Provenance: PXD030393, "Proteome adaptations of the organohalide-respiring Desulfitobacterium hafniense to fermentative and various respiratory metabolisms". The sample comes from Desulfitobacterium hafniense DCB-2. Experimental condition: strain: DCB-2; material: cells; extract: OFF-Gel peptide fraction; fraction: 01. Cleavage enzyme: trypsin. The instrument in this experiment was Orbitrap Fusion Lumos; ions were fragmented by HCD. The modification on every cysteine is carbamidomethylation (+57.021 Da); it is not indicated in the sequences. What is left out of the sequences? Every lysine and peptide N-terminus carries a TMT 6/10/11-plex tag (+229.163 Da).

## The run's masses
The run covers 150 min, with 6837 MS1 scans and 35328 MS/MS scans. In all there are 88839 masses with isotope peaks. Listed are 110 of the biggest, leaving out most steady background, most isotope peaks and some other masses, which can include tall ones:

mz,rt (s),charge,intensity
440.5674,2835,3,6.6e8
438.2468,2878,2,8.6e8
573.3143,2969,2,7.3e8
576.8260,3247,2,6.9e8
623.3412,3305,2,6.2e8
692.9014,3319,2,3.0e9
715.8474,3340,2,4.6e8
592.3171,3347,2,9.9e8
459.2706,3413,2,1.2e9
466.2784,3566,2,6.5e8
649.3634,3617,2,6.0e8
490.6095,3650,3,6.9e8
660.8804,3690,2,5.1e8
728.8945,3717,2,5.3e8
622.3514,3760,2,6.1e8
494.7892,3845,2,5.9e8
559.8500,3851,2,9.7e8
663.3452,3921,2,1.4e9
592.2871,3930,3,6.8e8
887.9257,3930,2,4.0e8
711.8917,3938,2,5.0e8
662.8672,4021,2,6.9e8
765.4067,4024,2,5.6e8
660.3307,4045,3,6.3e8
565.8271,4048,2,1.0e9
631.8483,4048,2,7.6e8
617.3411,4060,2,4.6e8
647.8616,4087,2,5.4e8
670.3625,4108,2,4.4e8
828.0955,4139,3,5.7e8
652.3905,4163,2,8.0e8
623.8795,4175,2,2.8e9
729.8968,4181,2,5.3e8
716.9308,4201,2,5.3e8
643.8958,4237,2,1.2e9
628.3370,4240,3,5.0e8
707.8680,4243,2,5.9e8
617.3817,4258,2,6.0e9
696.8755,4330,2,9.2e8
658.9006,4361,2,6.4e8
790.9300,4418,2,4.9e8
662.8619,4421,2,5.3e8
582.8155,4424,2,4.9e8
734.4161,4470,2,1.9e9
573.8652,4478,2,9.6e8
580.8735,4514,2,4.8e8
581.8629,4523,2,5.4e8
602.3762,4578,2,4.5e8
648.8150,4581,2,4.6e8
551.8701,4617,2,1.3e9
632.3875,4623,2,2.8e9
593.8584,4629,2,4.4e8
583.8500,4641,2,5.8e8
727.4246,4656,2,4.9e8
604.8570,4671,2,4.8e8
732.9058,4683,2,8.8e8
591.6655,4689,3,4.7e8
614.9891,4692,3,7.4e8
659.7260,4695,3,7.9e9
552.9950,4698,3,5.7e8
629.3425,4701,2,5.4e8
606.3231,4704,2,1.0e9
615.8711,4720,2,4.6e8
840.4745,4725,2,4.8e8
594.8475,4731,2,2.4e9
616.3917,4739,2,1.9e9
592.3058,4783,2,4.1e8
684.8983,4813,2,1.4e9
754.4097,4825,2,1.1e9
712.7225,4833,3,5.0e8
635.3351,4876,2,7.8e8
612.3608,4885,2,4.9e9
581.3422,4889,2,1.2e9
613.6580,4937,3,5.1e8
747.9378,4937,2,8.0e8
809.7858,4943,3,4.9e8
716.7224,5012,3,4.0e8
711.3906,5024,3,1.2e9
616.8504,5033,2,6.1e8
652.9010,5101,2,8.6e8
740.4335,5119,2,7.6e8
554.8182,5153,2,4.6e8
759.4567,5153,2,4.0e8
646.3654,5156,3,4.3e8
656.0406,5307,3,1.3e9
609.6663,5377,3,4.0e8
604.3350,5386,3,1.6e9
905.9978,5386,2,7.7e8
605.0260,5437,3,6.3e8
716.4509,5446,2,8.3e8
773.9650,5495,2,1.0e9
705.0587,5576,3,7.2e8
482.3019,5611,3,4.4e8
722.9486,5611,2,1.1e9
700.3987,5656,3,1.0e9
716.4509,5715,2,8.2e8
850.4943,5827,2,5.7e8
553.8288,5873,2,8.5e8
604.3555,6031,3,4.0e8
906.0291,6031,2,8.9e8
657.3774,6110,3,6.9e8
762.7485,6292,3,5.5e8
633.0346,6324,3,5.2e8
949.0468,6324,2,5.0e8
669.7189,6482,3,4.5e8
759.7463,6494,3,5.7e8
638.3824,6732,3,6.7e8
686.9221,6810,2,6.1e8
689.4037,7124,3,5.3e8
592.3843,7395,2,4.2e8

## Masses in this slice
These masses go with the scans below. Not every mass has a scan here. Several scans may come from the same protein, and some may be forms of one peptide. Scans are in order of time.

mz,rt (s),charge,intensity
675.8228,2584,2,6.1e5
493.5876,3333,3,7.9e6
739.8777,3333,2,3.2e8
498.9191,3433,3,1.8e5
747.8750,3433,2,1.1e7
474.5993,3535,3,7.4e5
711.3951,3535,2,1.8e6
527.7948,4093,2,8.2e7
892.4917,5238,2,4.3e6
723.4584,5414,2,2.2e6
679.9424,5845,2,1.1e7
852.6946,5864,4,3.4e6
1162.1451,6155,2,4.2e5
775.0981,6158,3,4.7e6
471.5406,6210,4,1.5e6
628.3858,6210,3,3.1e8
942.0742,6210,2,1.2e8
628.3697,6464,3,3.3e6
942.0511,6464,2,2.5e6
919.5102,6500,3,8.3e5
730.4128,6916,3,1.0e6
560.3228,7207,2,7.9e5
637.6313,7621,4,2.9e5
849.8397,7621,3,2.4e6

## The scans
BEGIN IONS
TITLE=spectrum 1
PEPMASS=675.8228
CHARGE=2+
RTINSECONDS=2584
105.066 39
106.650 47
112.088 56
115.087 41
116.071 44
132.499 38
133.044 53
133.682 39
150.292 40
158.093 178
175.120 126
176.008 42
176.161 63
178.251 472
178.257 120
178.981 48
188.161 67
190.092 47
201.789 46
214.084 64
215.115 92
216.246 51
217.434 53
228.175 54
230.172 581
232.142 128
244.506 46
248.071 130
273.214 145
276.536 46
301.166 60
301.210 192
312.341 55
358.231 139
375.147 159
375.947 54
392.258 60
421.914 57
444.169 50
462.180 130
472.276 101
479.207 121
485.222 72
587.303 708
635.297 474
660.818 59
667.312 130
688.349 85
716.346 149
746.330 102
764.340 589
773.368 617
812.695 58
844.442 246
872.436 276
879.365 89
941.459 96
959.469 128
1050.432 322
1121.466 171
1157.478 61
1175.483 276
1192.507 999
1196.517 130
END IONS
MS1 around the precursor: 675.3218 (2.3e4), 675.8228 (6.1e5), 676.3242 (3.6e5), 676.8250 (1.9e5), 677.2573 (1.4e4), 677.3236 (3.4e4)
Shortlist:
1. AGNDEGVSCGR | very high
Source protein: Reductive dehalogenase (Dhaf_0689, B8FVW7)
Fragment matches: 175.12 is y1, 232.14 is y2, 479.21 is y4, 635.30 is y6, 764.34 is y7, 879.37 is y8, 1050.43 is y10, 301.21 is b1, 358.23 is b2, 472.28 is b3, 587.30 is b4, 716.35 is b5, 773.37 is b6, 872.44 is b7, 959.47 is b8, 158.09 is y1-NH3, 215.12 is y2-NH3, 375.15 is y3-NH3, 462.18 is y4-NH3, 746.33 is y7-H2O, 941.46 is b8-H2O, 273.21 is a1, 688.35 is a5, 844.44 is a7, 667.31 is p-NH3²⁺, 248.07 is SC internal, 112.09 is Imm-R-NH3, 133.04 is Imm-C(cam), 230.17 is whole tag

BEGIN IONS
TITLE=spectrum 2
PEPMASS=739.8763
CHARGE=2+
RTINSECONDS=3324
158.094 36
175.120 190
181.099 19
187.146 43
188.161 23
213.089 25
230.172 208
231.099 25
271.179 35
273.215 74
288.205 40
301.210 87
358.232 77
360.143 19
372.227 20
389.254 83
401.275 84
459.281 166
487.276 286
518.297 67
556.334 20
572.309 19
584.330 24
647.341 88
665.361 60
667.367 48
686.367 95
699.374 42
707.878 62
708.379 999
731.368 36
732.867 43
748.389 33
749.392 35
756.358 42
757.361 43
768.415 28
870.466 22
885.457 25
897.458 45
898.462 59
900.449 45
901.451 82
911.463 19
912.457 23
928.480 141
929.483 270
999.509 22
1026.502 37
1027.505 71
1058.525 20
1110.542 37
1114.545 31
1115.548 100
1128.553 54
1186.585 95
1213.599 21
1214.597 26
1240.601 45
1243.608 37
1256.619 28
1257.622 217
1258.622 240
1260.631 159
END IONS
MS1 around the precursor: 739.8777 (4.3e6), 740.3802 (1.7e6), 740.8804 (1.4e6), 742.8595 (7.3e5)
Shortlist:
1. AGEPM(ox)TEETIR | very high
Source protein: PRC-barrel domain-containing protein (Dhaf_3061, B8G023)
Fragment matches: 175.12 is y1, 288.21 is y2, 389.25 is y3, 518.30 is y4, 647.34 is y5, 748.39 is y6, 301.21 is b1, 358.23 is b2, 487.28 is b3, 584.33 is b4, 731.37 is b5, 158.09 is y1-NH3, 271.18 is y2-NH3, 372.23 is y3-NH3, 928.48 is y8-CH4SO, 1114.55 is y10-CH4SO, 667.37 is b5-CH4SO, 768.42 is b6-CH4SO, 897.46 is b7-CH4SO, 1026.50 is b8-CH4SO, 273.22 is a1, 459.28 is a3, 556.33 is a4, 707.88 is p-CH4SO²⁺, 360.14 is TEE internal, 230.17 is whole tag

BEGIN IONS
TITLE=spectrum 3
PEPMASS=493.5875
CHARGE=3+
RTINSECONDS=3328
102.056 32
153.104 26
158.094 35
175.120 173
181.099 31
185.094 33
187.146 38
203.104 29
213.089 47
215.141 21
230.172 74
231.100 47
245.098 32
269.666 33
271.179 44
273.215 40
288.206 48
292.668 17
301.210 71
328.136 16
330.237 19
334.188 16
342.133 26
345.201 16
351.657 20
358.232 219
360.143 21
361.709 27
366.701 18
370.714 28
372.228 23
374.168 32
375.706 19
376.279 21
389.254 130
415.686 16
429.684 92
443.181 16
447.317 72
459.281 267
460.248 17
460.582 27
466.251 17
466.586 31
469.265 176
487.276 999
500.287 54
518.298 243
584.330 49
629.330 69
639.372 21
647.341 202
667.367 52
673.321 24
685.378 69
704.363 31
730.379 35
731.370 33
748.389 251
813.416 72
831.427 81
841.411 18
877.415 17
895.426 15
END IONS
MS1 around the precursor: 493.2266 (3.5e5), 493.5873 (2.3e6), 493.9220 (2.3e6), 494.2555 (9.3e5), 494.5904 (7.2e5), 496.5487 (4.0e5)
The same neutral mass as scan 2, in a different charge state and at about the same time. Recurring here: scan 2's b4, b5, y1, y2, y3, y4, y5 and y6.
Shortlist:
1. AGEPM(ox)TEETIR | very high
Source protein: PRC-barrel domain-containing protein (Dhaf_3061, B8G023)
Fragment matches: 175.12 is y1, 288.21 is y2, 389.25 is y3, 518.30 is y4, 647.34 is y5, 748.39 is y6, 895.43 is y7, 301.21 is b1, 358.23 is b2, 487.28 is b3, 584.33 is b4, 731.37 is b5, 158.09 is y1-NH3, 271.18 is y2-NH3, 372.23 is y3-NH3, 500.29 is y4-H2O, 629.33 is y5-H2O, 730.38 is y6-H2O, 831.43 is y7-CH4SO, 877.42 is y7-H2O, 469.27 is b3-H2O, 667.37 is b5-CH4SO, 273.22 is a1, 330.24 is a2, 459.28 is a3, 187.15 is TI-CO internal, 203.10 is TE-CO internal, 213.09 is TE-H2O internal, 215.14 is TI internal, 231.10 is TE internal, 245.10 is PM(ox) internal, 342.13 is TEE-H2O internal, 360.14 is TEE internal, 102.06 is Imm-E, 230.17 is whole tag

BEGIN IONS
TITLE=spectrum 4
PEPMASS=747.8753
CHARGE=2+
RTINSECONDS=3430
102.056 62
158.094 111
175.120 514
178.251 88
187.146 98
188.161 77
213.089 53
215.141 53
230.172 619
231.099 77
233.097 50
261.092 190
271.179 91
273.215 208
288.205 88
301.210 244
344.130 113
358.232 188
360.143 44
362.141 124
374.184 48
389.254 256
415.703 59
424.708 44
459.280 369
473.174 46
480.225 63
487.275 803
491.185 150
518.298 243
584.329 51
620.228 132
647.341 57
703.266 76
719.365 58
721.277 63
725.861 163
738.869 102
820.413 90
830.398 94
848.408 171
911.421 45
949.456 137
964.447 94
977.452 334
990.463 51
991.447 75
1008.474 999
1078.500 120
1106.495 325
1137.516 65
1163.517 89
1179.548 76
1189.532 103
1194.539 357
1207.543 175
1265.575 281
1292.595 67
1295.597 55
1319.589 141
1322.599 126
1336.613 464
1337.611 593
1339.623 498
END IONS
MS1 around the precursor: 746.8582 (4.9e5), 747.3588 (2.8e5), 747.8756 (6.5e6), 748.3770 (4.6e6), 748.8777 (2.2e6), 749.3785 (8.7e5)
Compared with scan 3, this peptide measures about 16.00 Da heavier. Shared peaks include scan 3's b2, b3, b4, y1, y2, y3, y4 and y5. Moved by the same mass: scan 3's y7 to 911.42.
Shortlist:
1. AGEPM(diox)TEETIR | high
Source protein: PRC-barrel domain-containing protein (Dhaf_3061, B8G023)
Fragment matches: 175.12 is y1, 288.21 is y2, 389.25 is y3, 518.30 is y4, 647.34 is y5, 911.42 is y7, 1008.47 is y8, 1137.52 is y9, 1194.54 is y10, 301.21 is b1, 358.23 is b2, 487.28 is b3, 584.33 is b4, 848.41 is b6, 977.45 is b7, 1106.50 is b8, 1207.54 is b9, 158.09 is y1-NH3, 271.18 is y2-NH3, 990.46 is y8-H2O, 991.45 is y8-NH3, 830.40 is b6-H2O, 1189.53 is b9-H2O, 273.22 is a1, 459.28 is a3, 820.41 is a6, 949.46 is a7, 1078.50 is a8, 1179.55 is a9, 738.87 is p-H2O²⁺, 187.15 is TI-CO internal, 213.09 is TE-H2O internal, 215.14 is TI internal, 231.10 is TE internal, 233.10 is PM(diox)-CO internal, 261.09 is PM(diox) internal, 344.13 is PM(diox)T-H2O internal, 360.14 is TEE internal, 362.14 is PM(diox)T internal, 491.19 is EPM(diox)T internal, 620.23 is PM(diox)TEE internal, 721.28 is PM(diox)TEET internal, 102.06 is Imm-E, 230.17 is whole tag

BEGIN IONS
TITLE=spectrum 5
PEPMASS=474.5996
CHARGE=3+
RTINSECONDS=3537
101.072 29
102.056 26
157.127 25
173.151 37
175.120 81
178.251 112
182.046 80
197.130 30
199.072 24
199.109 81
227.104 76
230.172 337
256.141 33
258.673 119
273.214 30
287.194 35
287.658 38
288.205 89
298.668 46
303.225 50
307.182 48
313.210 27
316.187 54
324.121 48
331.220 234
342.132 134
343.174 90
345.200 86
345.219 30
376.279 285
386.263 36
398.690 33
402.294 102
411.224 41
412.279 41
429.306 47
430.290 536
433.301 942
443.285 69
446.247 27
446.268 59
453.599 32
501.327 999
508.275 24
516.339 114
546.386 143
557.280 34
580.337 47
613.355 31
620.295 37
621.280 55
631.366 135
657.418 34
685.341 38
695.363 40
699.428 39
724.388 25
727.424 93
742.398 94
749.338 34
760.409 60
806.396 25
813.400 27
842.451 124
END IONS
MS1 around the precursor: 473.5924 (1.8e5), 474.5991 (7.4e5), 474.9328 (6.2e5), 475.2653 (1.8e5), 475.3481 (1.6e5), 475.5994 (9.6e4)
Shortlist:
1. TVAPEDM(ox)GK | very high
Source protein: RNA-binding protein KhpA (khpA, B8FRL5)
Fragment matches: 376.28 is y1, 433.30 is y2, 580.34 is y3, 695.36 is y4, 331.22 is b1, 430.29 is b2, 501.33 is b3, 727.42 is b5, 842.45 is b6, 516.34 is y3-CH4SO, 631.37 is y4-CH4SO, 760.41 is y5-CH4SO, 806.40 is y5-H2O, 412.28 is b2-H2O, 303.23 is a1, 402.29 is a2, 699.43 is a5, 199.11 is PE-CO internal, 227.10 is PE internal, 324.12 is PED-H2O internal, 342.13 is PED internal, 102.06 is Imm-E, 230.17 is whole tag

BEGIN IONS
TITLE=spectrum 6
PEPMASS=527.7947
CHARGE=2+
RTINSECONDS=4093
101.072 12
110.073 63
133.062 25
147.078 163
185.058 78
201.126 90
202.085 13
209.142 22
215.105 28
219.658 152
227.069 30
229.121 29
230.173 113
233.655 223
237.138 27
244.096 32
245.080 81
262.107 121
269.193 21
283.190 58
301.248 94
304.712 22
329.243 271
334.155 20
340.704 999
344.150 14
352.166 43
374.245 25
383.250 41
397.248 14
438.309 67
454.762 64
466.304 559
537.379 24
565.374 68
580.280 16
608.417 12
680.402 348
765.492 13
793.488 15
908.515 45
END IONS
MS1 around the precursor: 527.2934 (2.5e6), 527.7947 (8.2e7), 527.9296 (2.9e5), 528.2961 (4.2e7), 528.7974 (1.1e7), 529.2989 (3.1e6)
Shortlist:
1. VHVDIDQ | very high
Source protein: RNA-binding protein KhpA (khpA, B8FRL5)
Fragment matches: 147.08 is y1, 262.11 is y2, 329.24 is b1, 466.30 is b2, 565.37 is b3, 680.40 is b4, 340.70 is b4²⁺, 793.49 is b5, 397.25 is b5²⁺, 908.52 is b6, 454.76 is b6²⁺, 244.10 is y2-H2O, 245.08 is y2-NH3, 301.25 is a1, 438.31 is a2, 537.38 is a3, 765.49 is a5, 201.13 is DI-CO internal, 209.14 is HV-CO internal, 215.11 is VD internal, 229.12 is DI internal, 237.14 is HV internal, 344.15 is DID internal, 352.17 is HVD internal, 101.07 is Imm-Q, 110.07 is Imm-H, 230.17 is whole tag

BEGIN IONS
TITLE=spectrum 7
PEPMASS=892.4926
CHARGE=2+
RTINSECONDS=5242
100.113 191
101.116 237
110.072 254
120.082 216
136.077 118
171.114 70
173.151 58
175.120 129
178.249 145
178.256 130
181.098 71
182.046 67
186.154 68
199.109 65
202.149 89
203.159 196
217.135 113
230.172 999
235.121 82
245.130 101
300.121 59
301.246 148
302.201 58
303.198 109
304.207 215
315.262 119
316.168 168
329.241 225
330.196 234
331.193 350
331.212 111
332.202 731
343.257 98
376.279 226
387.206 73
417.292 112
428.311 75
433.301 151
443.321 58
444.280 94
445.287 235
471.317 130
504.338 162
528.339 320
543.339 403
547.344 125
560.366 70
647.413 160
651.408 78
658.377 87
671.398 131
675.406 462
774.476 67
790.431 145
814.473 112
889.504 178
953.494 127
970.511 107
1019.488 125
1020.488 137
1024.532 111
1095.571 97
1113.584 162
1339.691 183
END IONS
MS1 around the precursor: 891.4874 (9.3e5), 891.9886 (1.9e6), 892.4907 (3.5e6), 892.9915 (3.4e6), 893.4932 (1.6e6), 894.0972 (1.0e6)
Shortlist:
1. VVDQPSDYFGAK | very high
Source protein: PRC-barrel domain-containing protein (Dhaf_3061, B8G023)
Fragment matches: 376.28 is y1, 504.34 is y3, 651.41 is y4, 814.47 is y5, 1113.58 is y8, 329.24 is b1, 428.31 is b2, 543.34 is b3, 671.40 is b4, 970.51 is b7, 1095.57 is y8-H2O, 953.49 is b7-NH3, 301.25 is a1, 300.12 is PSD internal, 120.08 is Imm-F, 136.08 is Imm-Y, 230.17 is whole tag

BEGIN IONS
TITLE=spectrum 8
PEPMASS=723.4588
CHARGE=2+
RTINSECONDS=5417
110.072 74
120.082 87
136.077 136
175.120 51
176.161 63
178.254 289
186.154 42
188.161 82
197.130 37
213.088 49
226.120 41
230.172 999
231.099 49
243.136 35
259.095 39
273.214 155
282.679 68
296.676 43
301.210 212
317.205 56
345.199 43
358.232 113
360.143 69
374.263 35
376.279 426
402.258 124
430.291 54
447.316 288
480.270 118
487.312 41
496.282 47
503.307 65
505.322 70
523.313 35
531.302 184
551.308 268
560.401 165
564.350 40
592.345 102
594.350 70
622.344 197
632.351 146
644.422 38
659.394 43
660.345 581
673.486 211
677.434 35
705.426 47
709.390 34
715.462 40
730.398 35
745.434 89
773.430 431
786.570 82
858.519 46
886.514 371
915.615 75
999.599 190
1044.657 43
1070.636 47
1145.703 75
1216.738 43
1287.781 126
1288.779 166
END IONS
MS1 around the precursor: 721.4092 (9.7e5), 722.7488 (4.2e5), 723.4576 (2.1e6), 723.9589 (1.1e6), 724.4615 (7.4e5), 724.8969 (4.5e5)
Shortlist:
1. ATEEILLAK | very high
Source protein: Putative cell wall binding repeat 2-containing protein (Dhaf_2155, B8FS51)
Fragment matches: 376.28 is y1, 447.32 is y2, 560.40 is y3, 673.49 is y4, 786.57 is y5, 915.62 is y6, 1044.66 is y7, 1145.70 is y8, 301.21 is b1, 402.26 is b2, 531.30 is b3, 660.35 is b4, 773.43 is b5, 886.51 is b6, 999.60 is b7, 1070.64 is b8, 430.29 is y2-NH3, 564.35 is y8-H2O²⁺, 273.21 is a1, 374.26 is a2, 503.31 is a3, 632.35 is a4, 745.43 is a5, 858.52 is a6, 213.09 is TE-H2O internal, 231.10 is TE internal, 243.14 is EI internal, 259.10 is EE internal, 360.14 is TEE internal, 230.17 is whole tag

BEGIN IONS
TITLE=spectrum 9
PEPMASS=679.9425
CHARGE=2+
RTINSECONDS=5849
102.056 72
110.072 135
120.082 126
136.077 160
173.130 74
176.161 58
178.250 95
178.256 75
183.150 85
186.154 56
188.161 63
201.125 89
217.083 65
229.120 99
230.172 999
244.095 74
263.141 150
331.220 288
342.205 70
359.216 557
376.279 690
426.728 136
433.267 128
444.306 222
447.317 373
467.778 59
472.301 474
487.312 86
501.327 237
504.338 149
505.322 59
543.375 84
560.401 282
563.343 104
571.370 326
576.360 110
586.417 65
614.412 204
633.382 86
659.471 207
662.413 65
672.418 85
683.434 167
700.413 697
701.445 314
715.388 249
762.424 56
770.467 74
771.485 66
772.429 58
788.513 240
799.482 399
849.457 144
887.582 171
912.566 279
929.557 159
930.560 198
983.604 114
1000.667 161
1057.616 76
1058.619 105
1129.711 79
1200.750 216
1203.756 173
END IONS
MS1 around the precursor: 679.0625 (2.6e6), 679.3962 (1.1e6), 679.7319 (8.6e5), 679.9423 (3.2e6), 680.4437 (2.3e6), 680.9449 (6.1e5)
Shortlist:
1. ELVEVLAK | very high
Source protein: RNA-binding protein KhpA (khpA, B8FRL5)
Fragment matches: 376.28 is y1, 447.32 is y2, 560.40 is y3, 659.47 is y4, 788.51 is y5, 887.58 is y6, 1000.67 is y7, 359.22 is b1, 472.30 is b2, 571.37 is b3, 700.41 is b4, 799.48 is b5, 912.57 is b6, 983.60 is b7, 771.49 is y5-NH3, 331.22 is a1, 444.31 is a2, 543.38 is a3, 672.42 is a4, 201.13 is VE-CO internal, 229.12 is VE internal, 342.21 is LVE internal, 102.06 is Imm-E, 230.17 is whole tag

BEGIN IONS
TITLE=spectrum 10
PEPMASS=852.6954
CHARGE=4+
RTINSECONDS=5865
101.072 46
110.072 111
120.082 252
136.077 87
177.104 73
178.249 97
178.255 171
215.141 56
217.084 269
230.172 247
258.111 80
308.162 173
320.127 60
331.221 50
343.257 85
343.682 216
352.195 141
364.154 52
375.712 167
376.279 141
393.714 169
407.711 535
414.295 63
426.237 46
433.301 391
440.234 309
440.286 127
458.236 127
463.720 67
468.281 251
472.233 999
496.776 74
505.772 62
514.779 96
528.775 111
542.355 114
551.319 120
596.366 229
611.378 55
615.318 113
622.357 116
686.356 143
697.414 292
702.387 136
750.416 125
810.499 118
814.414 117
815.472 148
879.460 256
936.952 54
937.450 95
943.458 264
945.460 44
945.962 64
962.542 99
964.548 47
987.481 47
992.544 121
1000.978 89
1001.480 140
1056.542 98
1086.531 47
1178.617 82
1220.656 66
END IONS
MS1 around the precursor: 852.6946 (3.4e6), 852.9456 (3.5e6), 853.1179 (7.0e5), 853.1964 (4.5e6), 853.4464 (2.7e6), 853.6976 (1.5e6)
Shortlist:
1. IAQCLFTDNQGEEHQVAGEQIITYGK | very high
Source protein: PRC-barrel domain-containing protein (Dhaf_3061, B8G023)
Fragment matches: 376.28 is y1, 433.30 is y2, 596.37 is y3, 697.41 is y4, 810.50 is y5, 343.26 is b1, 414.30 is b2, 542.36 is b3, 702.39 is b4, 815.47 is b5, 962.54 is b6, 1178.62 is b8, 936.95 is b14²⁺, 1000.98 is b15²⁺, 258.11 is AGE internal, 364.15 is FTD internal, 101.07 is Imm-Q, 110.07 is Imm-H, 120.08 is Imm-F, 136.08 is Imm-Y, 230.17 is whole tag, 937.45 is b14²⁺ 13C, 1001.48 is b15²⁺ 13C

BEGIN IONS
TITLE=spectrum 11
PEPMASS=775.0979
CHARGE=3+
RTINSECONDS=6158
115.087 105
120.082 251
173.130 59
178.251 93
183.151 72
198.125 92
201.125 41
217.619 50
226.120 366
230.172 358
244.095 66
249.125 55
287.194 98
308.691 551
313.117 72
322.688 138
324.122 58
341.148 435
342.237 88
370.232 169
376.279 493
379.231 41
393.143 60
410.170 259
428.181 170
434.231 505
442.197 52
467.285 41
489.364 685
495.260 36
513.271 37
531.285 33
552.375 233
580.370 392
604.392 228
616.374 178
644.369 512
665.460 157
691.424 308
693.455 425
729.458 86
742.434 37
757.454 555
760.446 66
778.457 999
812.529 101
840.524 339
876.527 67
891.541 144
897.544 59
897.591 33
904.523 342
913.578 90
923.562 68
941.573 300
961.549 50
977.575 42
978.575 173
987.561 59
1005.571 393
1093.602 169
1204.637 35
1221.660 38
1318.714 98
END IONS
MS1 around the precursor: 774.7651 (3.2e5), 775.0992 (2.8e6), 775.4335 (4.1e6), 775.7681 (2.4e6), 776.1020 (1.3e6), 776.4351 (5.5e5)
Shortlist:
1. GM(ox)PIIFTPQDSISSDLK | low
2. GM(ox)PILFTPQDSISSDLK | low
These differ only by I and L, which have the same mass.
Source protein: Putative cell wall binding repeat 2-containing protein (Dhaf_2155, B8FS51)
Fragment matches (first sequence): 376.28 is y1, 489.36 is y2, 604.39 is y3, 691.42 is y4, 778.46 is y5, 891.54 is y6, 978.58 is y7, 1093.60 is y8, 1221.66 is y9, 1318.71 is y10, 287.19 is b1, 434.23 is b2, 531.29 is b3, 644.37 is b4, 757.45 is b5, 904.52 is b6, 1005.57 is b7, 760.45 is y5-H2O, 961.55 is y7-NH3, 1204.64 is y9-NH3, 370.23 is b2-CH4SO, 467.29 is b3-CH4SO, 513.27 is b3-H2O, 580.37 is b4-CH4SO, 693.46 is b5-CH4SO, 840.52 is b6-CH4SO, 941.57 is b7-CH4SO, 987.56 is b7-H2O, 616.37 is a4, 729.46 is a5, 876.53 is a6, 977.58 is a7, 173.13 is SI-CO internal, 198.13 is PQ-CO internal, 201.13 is SI internal, 226.12 is PQ internal, 244.10 is QD internal, 249.13 is FT internal, 341.15 is PQD internal, 428.18 is PQDS internal, 442.20 is TPQD internal, 120.08 is Imm-F, 230.17 is whole tag

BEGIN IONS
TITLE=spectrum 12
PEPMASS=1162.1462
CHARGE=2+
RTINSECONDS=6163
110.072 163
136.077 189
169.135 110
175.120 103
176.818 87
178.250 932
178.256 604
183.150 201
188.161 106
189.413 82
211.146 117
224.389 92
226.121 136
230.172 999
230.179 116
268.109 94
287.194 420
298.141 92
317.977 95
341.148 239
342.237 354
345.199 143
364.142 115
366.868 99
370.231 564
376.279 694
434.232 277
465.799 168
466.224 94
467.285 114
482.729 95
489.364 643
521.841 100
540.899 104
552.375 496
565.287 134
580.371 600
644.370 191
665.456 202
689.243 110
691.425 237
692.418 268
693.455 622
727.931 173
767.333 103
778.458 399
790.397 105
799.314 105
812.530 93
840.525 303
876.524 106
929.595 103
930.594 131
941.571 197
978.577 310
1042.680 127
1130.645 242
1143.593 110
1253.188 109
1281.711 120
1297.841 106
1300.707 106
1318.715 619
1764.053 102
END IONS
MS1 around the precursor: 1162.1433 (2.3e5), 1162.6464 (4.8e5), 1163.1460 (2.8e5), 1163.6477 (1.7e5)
Shortlist:
1. GM(ox)PIIFTPQDSISSDLK | low
2. GM(ox)PILFTPQDSISSDLK | low
These differ only by I and L, which have the same mass.
Source protein: Putative cell wall binding repeat 2-containing protein (Dhaf_2155, B8FS51)
Fragment matches (first sequence): 376.28 is y1, 489.36 is y2, 691.43 is y4, 778.46 is y5, 978.58 is y7, 1318.72 is y10, 287.19 is b1, 434.23 is b2, 644.37 is b4, 1300.71 is y10-H2O, 370.23 is b2-CH4SO, 467.29 is b3-CH4SO, 580.37 is b4-CH4SO, 693.46 is b5-CH4SO, 840.53 is b6-CH4SO, 941.57 is b7-CH4SO, 1281.71 is b10-CH4SO, 341.15 is PQD internal, 230.17 is whole tag

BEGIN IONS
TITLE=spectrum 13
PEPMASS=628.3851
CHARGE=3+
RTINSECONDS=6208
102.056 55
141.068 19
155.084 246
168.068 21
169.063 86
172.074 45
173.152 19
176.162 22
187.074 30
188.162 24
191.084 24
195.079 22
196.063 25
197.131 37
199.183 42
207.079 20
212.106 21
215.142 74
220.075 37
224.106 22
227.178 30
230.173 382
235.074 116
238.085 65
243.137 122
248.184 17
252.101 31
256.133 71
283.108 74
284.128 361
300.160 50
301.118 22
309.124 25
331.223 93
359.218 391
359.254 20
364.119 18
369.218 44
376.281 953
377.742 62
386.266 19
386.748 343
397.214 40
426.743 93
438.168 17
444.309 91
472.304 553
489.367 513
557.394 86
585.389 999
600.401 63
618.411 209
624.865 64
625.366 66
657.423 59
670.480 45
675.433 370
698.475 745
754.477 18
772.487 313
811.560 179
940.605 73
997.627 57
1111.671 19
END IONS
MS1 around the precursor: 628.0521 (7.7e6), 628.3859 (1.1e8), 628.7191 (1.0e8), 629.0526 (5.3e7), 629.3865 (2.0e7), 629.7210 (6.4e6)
Shortlist:
1. ELLIIEGNPGEIK | very high
Source protein: PRC-barrel domain-containing protein (Dhaf_3061, B8G023)
Fragment matches: 376.28 is y1, 489.37 is y2, 618.41 is y3, 675.43 is y4, 772.49 is y5, 386.75 is y5²⁺, 359.22 is b1, 472.30 is b2, 585.39 is b3, 698.48 is b4, 811.56 is b5, 940.61 is b6, 997.63 is b7, 1111.67 is b8, 359.25 is y1-NH3, 600.40 is y3-H2O, 657.42 is y4-H2O, 754.48 is y5-H2O, 377.74 is y5-H2O²⁺, 331.22 is a1, 444.31 is a2, 557.39 is a3, 670.48 is a4, 155.08 is PG internal, 169.06 is EG-H2O internal, 172.07 is GN internal, 187.07 is EG internal, 199.18 is LL-CO internal, 212.11 is NP internal, 215.14 is IE-CO internal, 227.18 is LL internal, 243.14 is IE internal, 283.11 is EGN-H2O internal, 284.13 is PGE internal, 300.16 is IEG internal, 301.12 is EGN internal, 397.21 is PGEI internal, 102.06 is Imm-E, 230.17 is whole tag

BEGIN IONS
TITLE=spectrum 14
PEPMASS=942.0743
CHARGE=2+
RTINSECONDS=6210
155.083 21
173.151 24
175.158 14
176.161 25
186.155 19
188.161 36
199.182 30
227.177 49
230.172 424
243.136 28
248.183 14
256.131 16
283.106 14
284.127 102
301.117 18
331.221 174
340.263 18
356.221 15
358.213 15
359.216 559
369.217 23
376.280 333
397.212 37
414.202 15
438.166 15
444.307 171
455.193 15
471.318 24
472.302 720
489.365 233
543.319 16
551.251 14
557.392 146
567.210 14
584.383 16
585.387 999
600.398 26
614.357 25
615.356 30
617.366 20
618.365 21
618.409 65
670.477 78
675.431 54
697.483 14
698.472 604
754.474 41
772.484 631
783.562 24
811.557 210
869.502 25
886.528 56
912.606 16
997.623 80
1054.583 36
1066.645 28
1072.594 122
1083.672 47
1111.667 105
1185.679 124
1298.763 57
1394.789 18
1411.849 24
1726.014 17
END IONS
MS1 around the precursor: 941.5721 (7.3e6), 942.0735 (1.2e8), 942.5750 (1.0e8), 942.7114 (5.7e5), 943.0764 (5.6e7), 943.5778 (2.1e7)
Same neutral mass as scan 13, in a different charge state and at about the same time. The peaks in common include scan 13's b5, b7, b8, y1, y2, y3, y4 and y5.
Shortlist:
1. ELLIIEGNPGEIK | very high
Source protein: PRC-barrel domain-containing protein (Dhaf_3061, B8G023)
Fragment matches: 376.28 is y1, 489.37 is y2, 618.41 is y3, 675.43 is y4, 772.48 is y5, 886.53 is y6, 1072.59 is y8, 1185.68 is y9, 1298.76 is y10, 1411.85 is y11, 359.22 is b1, 472.30 is b2, 585.39 is b3, 698.47 is b4, 811.56 is b5, 997.62 is b7, 1111.67 is b8, 1394.79 is b11, 600.40 is y3-H2O, 754.47 is y5-H2O, 869.50 is y6-NH3, 1054.58 is y8-H2O, 331.22 is a1, 444.31 is a2, 557.39 is a3, 670.48 is a4, 783.56 is a5, 1083.67 is a8, 155.08 is PG internal, 199.18 is LL-CO internal, 227.18 is LL internal, 243.14 is IE internal, 283.11 is EGN-H2O internal, 284.13 is PGE internal, 301.12 is EGN internal, 340.26 is LLI internal, 356.22 is IIE internal, 397.21 is PGEI internal, 414.20 is IEGN internal, 230.17 is whole tag

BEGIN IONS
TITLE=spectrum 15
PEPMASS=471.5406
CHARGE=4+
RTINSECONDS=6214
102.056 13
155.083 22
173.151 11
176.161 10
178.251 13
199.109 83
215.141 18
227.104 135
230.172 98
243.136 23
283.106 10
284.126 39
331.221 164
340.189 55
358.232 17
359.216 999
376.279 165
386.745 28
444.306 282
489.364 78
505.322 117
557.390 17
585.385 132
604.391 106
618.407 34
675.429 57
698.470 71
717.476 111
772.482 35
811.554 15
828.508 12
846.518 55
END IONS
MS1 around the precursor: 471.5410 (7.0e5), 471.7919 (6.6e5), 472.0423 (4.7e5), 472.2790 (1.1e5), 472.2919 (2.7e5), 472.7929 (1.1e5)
The same neutral mass as scan 13, in a different charge state and at about the same time. Shared peaks include scan 13's b4, b5, y1, y2, y3, y4, y5 and y5²⁺.
Shortlist:
1. ELLIIEGNPGEIK | very high
Source protein: PRC-barrel domain-containing protein (Dhaf_3061, B8G023)
Fragment matches: 376.28 is y1, 489.36 is y2, 618.41 is y3, 675.43 is y4, 772.48 is y5, 386.75 is y5²⁺, 359.22 is b1, 585.39 is b3, 698.47 is b4, 811.55 is b5, 331.22 is a1, 444.31 is a2, 557.39 is a3, 155.08 is PG internal, 215.14 is IE-CO internal, 243.14 is IE internal, 284.13 is PGE internal, 102.06 is Imm-E, 230.17 is whole tag

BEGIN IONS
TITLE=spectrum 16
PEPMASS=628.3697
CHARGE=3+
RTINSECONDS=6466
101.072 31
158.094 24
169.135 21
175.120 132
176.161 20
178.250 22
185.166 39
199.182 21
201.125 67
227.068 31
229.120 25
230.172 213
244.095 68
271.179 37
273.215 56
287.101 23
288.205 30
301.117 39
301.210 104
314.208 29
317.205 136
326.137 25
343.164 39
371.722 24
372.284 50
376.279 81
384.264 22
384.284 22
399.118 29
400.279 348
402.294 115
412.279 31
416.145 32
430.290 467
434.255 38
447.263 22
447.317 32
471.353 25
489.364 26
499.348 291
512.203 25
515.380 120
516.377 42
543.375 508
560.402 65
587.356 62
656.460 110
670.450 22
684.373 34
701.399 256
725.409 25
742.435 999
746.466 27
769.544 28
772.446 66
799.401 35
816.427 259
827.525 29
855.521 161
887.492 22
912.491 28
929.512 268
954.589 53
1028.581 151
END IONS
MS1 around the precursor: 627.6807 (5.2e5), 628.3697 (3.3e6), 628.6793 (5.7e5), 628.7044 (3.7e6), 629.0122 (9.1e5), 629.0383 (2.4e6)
Shortlist:
1. AVVQDIVLDNGELLR | very high
Source protein: PRC-barrel domain-containing protein (Dhaf_3061, B8G023)
Fragment matches: 175.12 is y1, 288.21 is y2, 587.36 is y5, 701.40 is y6, 816.43 is y7, 929.51 is y8, 1028.58 is y9, 301.21 is b1, 400.28 is b2, 499.35 is b3, 742.44 is b5, 855.52 is b6, 954.59 is b7, 158.09 is y1-NH3, 271.18 is y2-NH3, 384.26 is y3-NH3, 684.37 is y6-NH3, 799.40 is y7-NH3, 912.49 is y8-NH3, 725.41 is b5-NH3, 273.22 is a1, 372.28 is a2, 471.35 is a3, 827.53 is a6, 201.13 is DI-CO internal, 229.12 is DI internal, 244.10 is QD internal, 287.10 is DNG internal, 301.12 is NGE internal, 343.16 is VQD internal, 416.15 is DNGE internal, 101.07 is Imm-Q, 230.17 is whole tag

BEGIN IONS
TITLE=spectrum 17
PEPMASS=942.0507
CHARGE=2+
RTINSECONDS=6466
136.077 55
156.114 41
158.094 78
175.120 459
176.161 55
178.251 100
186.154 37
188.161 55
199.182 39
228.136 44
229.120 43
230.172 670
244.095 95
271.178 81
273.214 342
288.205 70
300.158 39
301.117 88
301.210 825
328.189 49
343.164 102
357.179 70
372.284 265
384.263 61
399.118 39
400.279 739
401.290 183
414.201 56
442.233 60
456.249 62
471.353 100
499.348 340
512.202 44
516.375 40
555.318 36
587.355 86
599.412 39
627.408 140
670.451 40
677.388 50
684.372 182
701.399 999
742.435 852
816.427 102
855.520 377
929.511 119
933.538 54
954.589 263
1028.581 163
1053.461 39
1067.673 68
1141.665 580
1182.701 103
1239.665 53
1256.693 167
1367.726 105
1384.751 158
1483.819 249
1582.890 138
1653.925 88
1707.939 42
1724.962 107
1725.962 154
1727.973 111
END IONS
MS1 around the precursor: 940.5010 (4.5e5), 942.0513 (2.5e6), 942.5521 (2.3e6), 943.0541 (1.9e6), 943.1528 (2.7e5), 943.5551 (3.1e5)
Same neutral mass as scan 16, in a different charge state and at about the same time. The peaks in common include scan 16's b7, y1, y2, y5, y6, y7, y8 and y9.
Shortlist:
1. AVVQDIVLDNGELLR | very high
Source protein: PRC-barrel domain-containing protein (Dhaf_3061, B8G023)
Fragment matches: 175.12 is y1, 288.21 is y2, 401.29 is y3, 587.36 is y5, 701.40 is y6, 816.43 is y7, 929.51 is y8, 1028.58 is y9, 1141.67 is y10, 1256.69 is y11, 1384.75 is y12, 1483.82 is y13, 1582.89 is y14, 301.21 is b1, 400.28 is b2, 499.35 is b3, 627.41 is b4, 742.44 is b5, 855.52 is b6, 954.59 is b7, 1067.67 is b8, 1182.70 is b9, 158.09 is y1-NH3, 271.18 is y2-NH3, 384.26 is y3-NH3, 684.37 is y6-NH3, 1239.67 is y11-NH3, 1367.73 is y12-NH3, 273.21 is a1, 372.28 is a2, 471.35 is a3, 599.41 is a4, 933.54 is p-NH3²⁺, 228.14 is VQ internal, 229.12 is DI internal, 244.10 is QD internal, 300.16 is GEL internal, 301.12 is NGE internal, 328.19 is DIV internal, 343.16 is VQD internal, 357.18 is QDI internal, 414.20 is NGEL internal, 442.23 is VVQD internal, 456.25 is VQDI internal, 230.17 is whole tag

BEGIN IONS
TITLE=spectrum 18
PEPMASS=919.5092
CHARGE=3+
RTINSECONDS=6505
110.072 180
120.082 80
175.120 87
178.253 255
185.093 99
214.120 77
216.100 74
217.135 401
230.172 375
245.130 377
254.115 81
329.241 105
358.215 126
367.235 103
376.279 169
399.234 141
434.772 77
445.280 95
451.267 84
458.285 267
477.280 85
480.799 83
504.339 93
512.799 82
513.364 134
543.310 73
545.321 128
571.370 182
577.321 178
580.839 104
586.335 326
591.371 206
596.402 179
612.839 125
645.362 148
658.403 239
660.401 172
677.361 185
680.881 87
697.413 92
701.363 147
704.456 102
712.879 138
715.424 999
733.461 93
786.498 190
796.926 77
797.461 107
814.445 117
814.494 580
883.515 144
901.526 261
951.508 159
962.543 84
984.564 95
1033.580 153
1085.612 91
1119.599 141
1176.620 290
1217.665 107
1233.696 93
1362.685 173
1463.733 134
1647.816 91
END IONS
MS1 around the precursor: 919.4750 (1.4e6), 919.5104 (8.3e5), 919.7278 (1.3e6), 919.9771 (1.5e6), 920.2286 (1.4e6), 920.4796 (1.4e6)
Shortlist:
1. IAVM(ox)HVGAEAEAVSIAEELSQK | very high
Source protein: DegV family protein (Dhaf_2801, B8FXA6)
Fragment matches: 376.28 is y1, 504.34 is y2, 591.37 is y3, 704.46 is y4, 962.54 is y6, 1033.58 is y7, 1233.70 is y9, 513.36 is b3, 660.40 is b4, 797.46 is b5, 399.23 is b5²⁺, 477.28 is b7²⁺, 512.80 is b8²⁺, 577.32 is b9²⁺, 612.84 is b10²⁺, 677.36 is b11²⁺, 712.88 is b12²⁺, 596.40 is b4-CH4SO, 733.46 is b5-CH4SO, 796.93 is b14-H2O²⁺, 110.07 is Imm-H, 230.17 is whole tag
Probable second peptide in the scan: VELSGVSTTNVNLPFITM(ox)TGEGPAHLDM(ox)NITR (4+, m/z 919.73): 175.12 is y1, 458.29 is b2, 571.37 is b3, 658.40 is b4, 715.42 is b5, 814.49 is b6, 901.53 is b7, 1217.67 is b10

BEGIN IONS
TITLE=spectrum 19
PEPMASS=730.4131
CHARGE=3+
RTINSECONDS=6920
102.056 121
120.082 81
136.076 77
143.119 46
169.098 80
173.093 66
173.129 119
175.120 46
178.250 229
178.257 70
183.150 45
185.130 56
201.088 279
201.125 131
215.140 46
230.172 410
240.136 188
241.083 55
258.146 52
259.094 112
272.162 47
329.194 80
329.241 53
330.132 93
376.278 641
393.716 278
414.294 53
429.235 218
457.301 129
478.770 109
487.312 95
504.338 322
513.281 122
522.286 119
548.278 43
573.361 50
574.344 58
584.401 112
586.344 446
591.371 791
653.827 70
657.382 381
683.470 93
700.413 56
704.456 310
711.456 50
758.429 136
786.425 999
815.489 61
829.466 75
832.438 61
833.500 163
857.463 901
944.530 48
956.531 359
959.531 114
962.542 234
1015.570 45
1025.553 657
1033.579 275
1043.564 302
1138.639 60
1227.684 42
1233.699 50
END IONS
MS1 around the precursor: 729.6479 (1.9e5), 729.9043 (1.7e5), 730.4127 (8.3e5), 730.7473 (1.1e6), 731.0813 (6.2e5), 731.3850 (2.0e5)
Compared with scan 18, the neutral mass is about 567.29 Da lighter. Recurring here: scan 18's y1, y2, y3, y4, y6, y7 and y9.
Shortlist:
1. VGAEAEAVSIAEELSQK | very high
Source protein: DegV family protein (Dhaf_2801, B8FXA6)
Fragment matches: 376.28 is y1, 504.34 is y2, 591.37 is y3, 704.46 is y4, 833.50 is y5, 962.54 is y6, 1033.58 is y7, 1233.70 is y9, 329.24 is b1, 457.30 is b3, 586.34 is b4, 657.38 is b5, 786.43 is b6, 857.46 is b7, 956.53 is b8, 1043.56 is b9, 1227.68 is b11, 487.31 is y2-NH3, 573.36 is y3-H2O, 574.34 is y3-NH3, 815.49 is y5-H2O, 944.53 is y6-H2O, 1015.57 is y7-H2O, 1025.55 is b9-H2O, 1138.64 is b10-H2O, 758.43 is a6, 829.47 is a7, 173.09 is AE-CO internal, 173.13 is SI-CO internal, 185.13 is IA internal, 201.09 is AE internal, 201.13 is SI internal, 240.14 is AVS-H2O internal, 241.08 is EE-H2O internal, 258.15 is AVS internal, 259.09 is EE internal, 272.16 is SIA internal, 330.13 is EAE internal, 102.06 is Imm-E, 230.17 is whole tag

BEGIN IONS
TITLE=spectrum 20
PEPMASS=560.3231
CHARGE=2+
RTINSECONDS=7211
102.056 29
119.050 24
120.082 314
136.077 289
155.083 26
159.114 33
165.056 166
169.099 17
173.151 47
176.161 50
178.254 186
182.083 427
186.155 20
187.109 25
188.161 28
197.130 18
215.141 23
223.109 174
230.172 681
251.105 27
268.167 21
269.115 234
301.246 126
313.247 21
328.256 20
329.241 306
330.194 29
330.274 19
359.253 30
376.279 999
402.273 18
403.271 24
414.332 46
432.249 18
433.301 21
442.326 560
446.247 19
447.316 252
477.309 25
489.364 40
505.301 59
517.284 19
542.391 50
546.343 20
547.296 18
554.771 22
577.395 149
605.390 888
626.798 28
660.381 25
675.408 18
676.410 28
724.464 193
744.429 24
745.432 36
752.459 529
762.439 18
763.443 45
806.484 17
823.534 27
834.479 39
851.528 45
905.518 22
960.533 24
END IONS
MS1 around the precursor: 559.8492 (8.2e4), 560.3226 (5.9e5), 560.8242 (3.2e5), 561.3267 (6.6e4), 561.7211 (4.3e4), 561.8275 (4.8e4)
Shortlist: unassigned

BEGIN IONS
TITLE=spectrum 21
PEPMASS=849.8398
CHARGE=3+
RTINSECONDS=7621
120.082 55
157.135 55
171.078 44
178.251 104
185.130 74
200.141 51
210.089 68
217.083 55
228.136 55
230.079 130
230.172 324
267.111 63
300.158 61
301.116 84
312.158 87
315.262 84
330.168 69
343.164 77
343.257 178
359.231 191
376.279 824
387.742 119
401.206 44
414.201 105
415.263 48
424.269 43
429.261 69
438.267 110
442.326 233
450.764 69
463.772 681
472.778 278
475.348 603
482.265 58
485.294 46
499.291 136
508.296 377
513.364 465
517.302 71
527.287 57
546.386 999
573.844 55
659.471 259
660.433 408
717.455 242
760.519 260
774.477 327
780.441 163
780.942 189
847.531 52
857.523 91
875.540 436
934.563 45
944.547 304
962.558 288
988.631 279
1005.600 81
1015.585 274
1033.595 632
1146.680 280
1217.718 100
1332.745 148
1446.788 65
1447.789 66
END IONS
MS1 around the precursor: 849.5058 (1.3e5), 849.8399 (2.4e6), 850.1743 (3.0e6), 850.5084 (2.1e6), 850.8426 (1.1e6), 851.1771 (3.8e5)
Shortlist:
1. IVAFGGTSALADNLLDTIAVK | very high
Source protein: Putative cell wall binding repeat 2-containing protein (Dhaf_2155, B8FS51)
Fragment matches: 376.28 is y1, 475.35 is y2, 546.39 is y3, 659.47 is y4, 760.52 is y5, 875.54 is y6, 988.63 is y7, 944.55 is y17²⁺, 343.26 is b1, 442.33 is b2, 513.36 is b3, 660.43 is b4, 717.46 is b5, 774.48 is b6, 962.56 is b8, 1033.60 is b9, 1146.68 is b10, 1217.72 is b11, 1332.75 is b12, 1446.79 is b13, 857.52 is b7-H2O, 1015.59 is b9-H2O, 315.26 is a1, 934.56 is a8, 1005.60 is a9, 157.14 is AL-CO internal, 185.13 is AL internal, 200.14 is NL-CO internal, 217.08 is DT internal, 228.14 is NL internal, 230.08 is DN internal, 300.16 is LAD internal, 301.12 is ADN internal, 312.16 is LDT-H2O internal, 330.17 is LDT internal, 343.16 is DNL internal, 401.21 is DTIA internal, 414.20 is LADN internal, 120.08 is Imm-F, 230.17 is whole tag, 1447.79 is b13 13C

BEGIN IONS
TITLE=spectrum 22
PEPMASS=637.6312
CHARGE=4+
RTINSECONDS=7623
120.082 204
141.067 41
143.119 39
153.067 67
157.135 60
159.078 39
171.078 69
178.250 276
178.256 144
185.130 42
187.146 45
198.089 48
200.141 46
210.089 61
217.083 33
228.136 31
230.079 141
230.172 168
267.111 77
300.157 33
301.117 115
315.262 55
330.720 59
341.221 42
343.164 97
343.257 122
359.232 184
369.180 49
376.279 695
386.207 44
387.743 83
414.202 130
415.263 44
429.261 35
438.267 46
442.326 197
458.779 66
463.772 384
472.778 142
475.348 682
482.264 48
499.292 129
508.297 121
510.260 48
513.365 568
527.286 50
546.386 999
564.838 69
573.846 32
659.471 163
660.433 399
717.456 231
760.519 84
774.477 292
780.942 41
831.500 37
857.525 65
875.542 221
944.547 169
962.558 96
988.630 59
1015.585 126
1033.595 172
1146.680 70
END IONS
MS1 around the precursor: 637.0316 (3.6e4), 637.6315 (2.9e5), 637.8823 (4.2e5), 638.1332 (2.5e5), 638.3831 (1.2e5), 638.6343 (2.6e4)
Same neutral mass as scan 21, in a different charge state and at about the same time. The peaks in common include that scan's y1, y2, y3, y4, y5, y6, y7 and y17²⁺.
Shortlist:
1. IVAFGGTSALADNLLDTIAVK | very high
Source protein: Putative cell wall binding repeat 2-containing protein (Dhaf_2155, B8FS51)
Fragment matches: 376.28 is y1, 475.35 is y2, 546.39 is y3, 659.47 is y4, 760.52 is y5, 875.54 is y6, 988.63 is y7, 944.55 is y17²⁺, 343.26 is b1, 442.33 is b2, 513.37 is b3, 660.43 is b4, 717.46 is b5, 774.48 is b6, 962.56 is b8, 1033.60 is b9, 1146.68 is b10, 1015.59 is b9-H2O, 315.26 is a1, 141.07 is GT-H2O internal, 157.14 is AL-CO internal, 159.08 is GT internal, 185.13 is AL internal, 200.14 is NL-CO internal, 217.08 is DT internal, 228.14 is NL internal, 230.08 is DN internal, 300.16 is LAD internal, 301.12 is ADN internal, 341.22 is NLL internal, 343.16 is DNL internal, 414.20 is LADN internal, 120.08 is Imm-F, 230.17 is whole tag

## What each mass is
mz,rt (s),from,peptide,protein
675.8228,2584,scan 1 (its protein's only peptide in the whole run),AGNDEGVSCGR,Reductive dehalogenase (B8FVW7) (rests on one peptide)
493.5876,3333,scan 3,AGEPM(ox)TEETIR,PRC-barrel domain-containing protein (B8G023)
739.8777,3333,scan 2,AGEPM(ox)TEETIR,PRC-barrel domain-containing protein (B8G023)
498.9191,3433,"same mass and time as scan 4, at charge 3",AGEPM(diox)TEETIR,PRC-barrel domain-containing protein (B8G023)
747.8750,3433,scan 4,AGEPM(diox)TEETIR,PRC-barrel domain-containing protein (B8G023)
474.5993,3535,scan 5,TVAPEDM(ox)GK,khpA
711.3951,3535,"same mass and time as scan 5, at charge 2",TVAPEDM(ox)GK,khpA
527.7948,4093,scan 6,VHVDIDQ,khpA
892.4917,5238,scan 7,VVDQPSDYFGAK,PRC-barrel domain-containing protein (B8G023)
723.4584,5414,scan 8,ATEEILLAK,Putative cell wall binding repeat 2-containing protein (B8FS51)
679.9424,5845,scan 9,ELVEVLAK,khpA
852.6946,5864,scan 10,IAQCLFTDNQGEEHQVAGEQIITYGK,PRC-barrel domain-containing protein (B8G023)
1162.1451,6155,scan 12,GM(ox)PIIFTPQDSISSDLK (I or L uncertain),Putative cell wall binding repeat 2-containing protein (B8FS51)
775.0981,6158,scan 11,GM(ox)PIIFTPQDSISSDLK (I or L uncertain),Putative cell wall binding repeat 2-containing protein (B8FS51)
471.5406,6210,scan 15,ELLIIEGNPGEIK,PRC-barrel domain-containing protein (B8G023)
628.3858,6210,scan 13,ELLIIEGNPGEIK,PRC-barrel domain-containing protein (B8G023)
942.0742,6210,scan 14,ELLIIEGNPGEIK,PRC-barrel domain-containing protein (B8G023)
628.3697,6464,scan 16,AVVQDIVLDNGELLR,PRC-barrel domain-containing protein (B8G023)
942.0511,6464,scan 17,AVVQDIVLDNGELLR,PRC-barrel domain-containing protein (B8G023)
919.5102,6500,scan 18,IAVM(ox)HVGAEAEAVSIAEELSQK,DegV family protein (B8FXA6)
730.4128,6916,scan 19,VGAEAEAVSIAEELSQK,DegV family protein (B8FXA6)
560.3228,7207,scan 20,unassigned,-
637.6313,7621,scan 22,IVAFGGTSALADNLLDTIAVK,Putative cell wall binding repeat 2-containing protein (B8FS51)
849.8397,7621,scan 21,IVAFGGTSALADNLLDTIAVK,Putative cell wall binding repeat 2-containing protein (B8FS51)

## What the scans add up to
- Scans 2, 3, 4, 7, 10, 13, 14, 15, 16 and 17: 5 peptides of PRC-barrel domain-containing protein (Dhaf_3061, B8G023). These scans cover residues 40-51, 121-159 and 225-250 of its 268 residues.
- Scans 5, 6 and 9: 3 peptides of RNA-binding protein KhpA (khpA, B8FRL5). These scans cover residues 3-10, 35-43 and 70-76 of its 76 residues.
- Scans 8, 11, 12, 21 and 22: 3 peptides of Putative cell wall binding repeat 2-containing protein (Dhaf_2155, B8FS51). These scans cover residues 108-116, 192-208 and 316-336 of its 649 residues.
- Scans 18 and 19: 2 peptides of DegV family protein (Dhaf_2801, B8FXA6). These scans cover residues 230-251 of its 284 residues.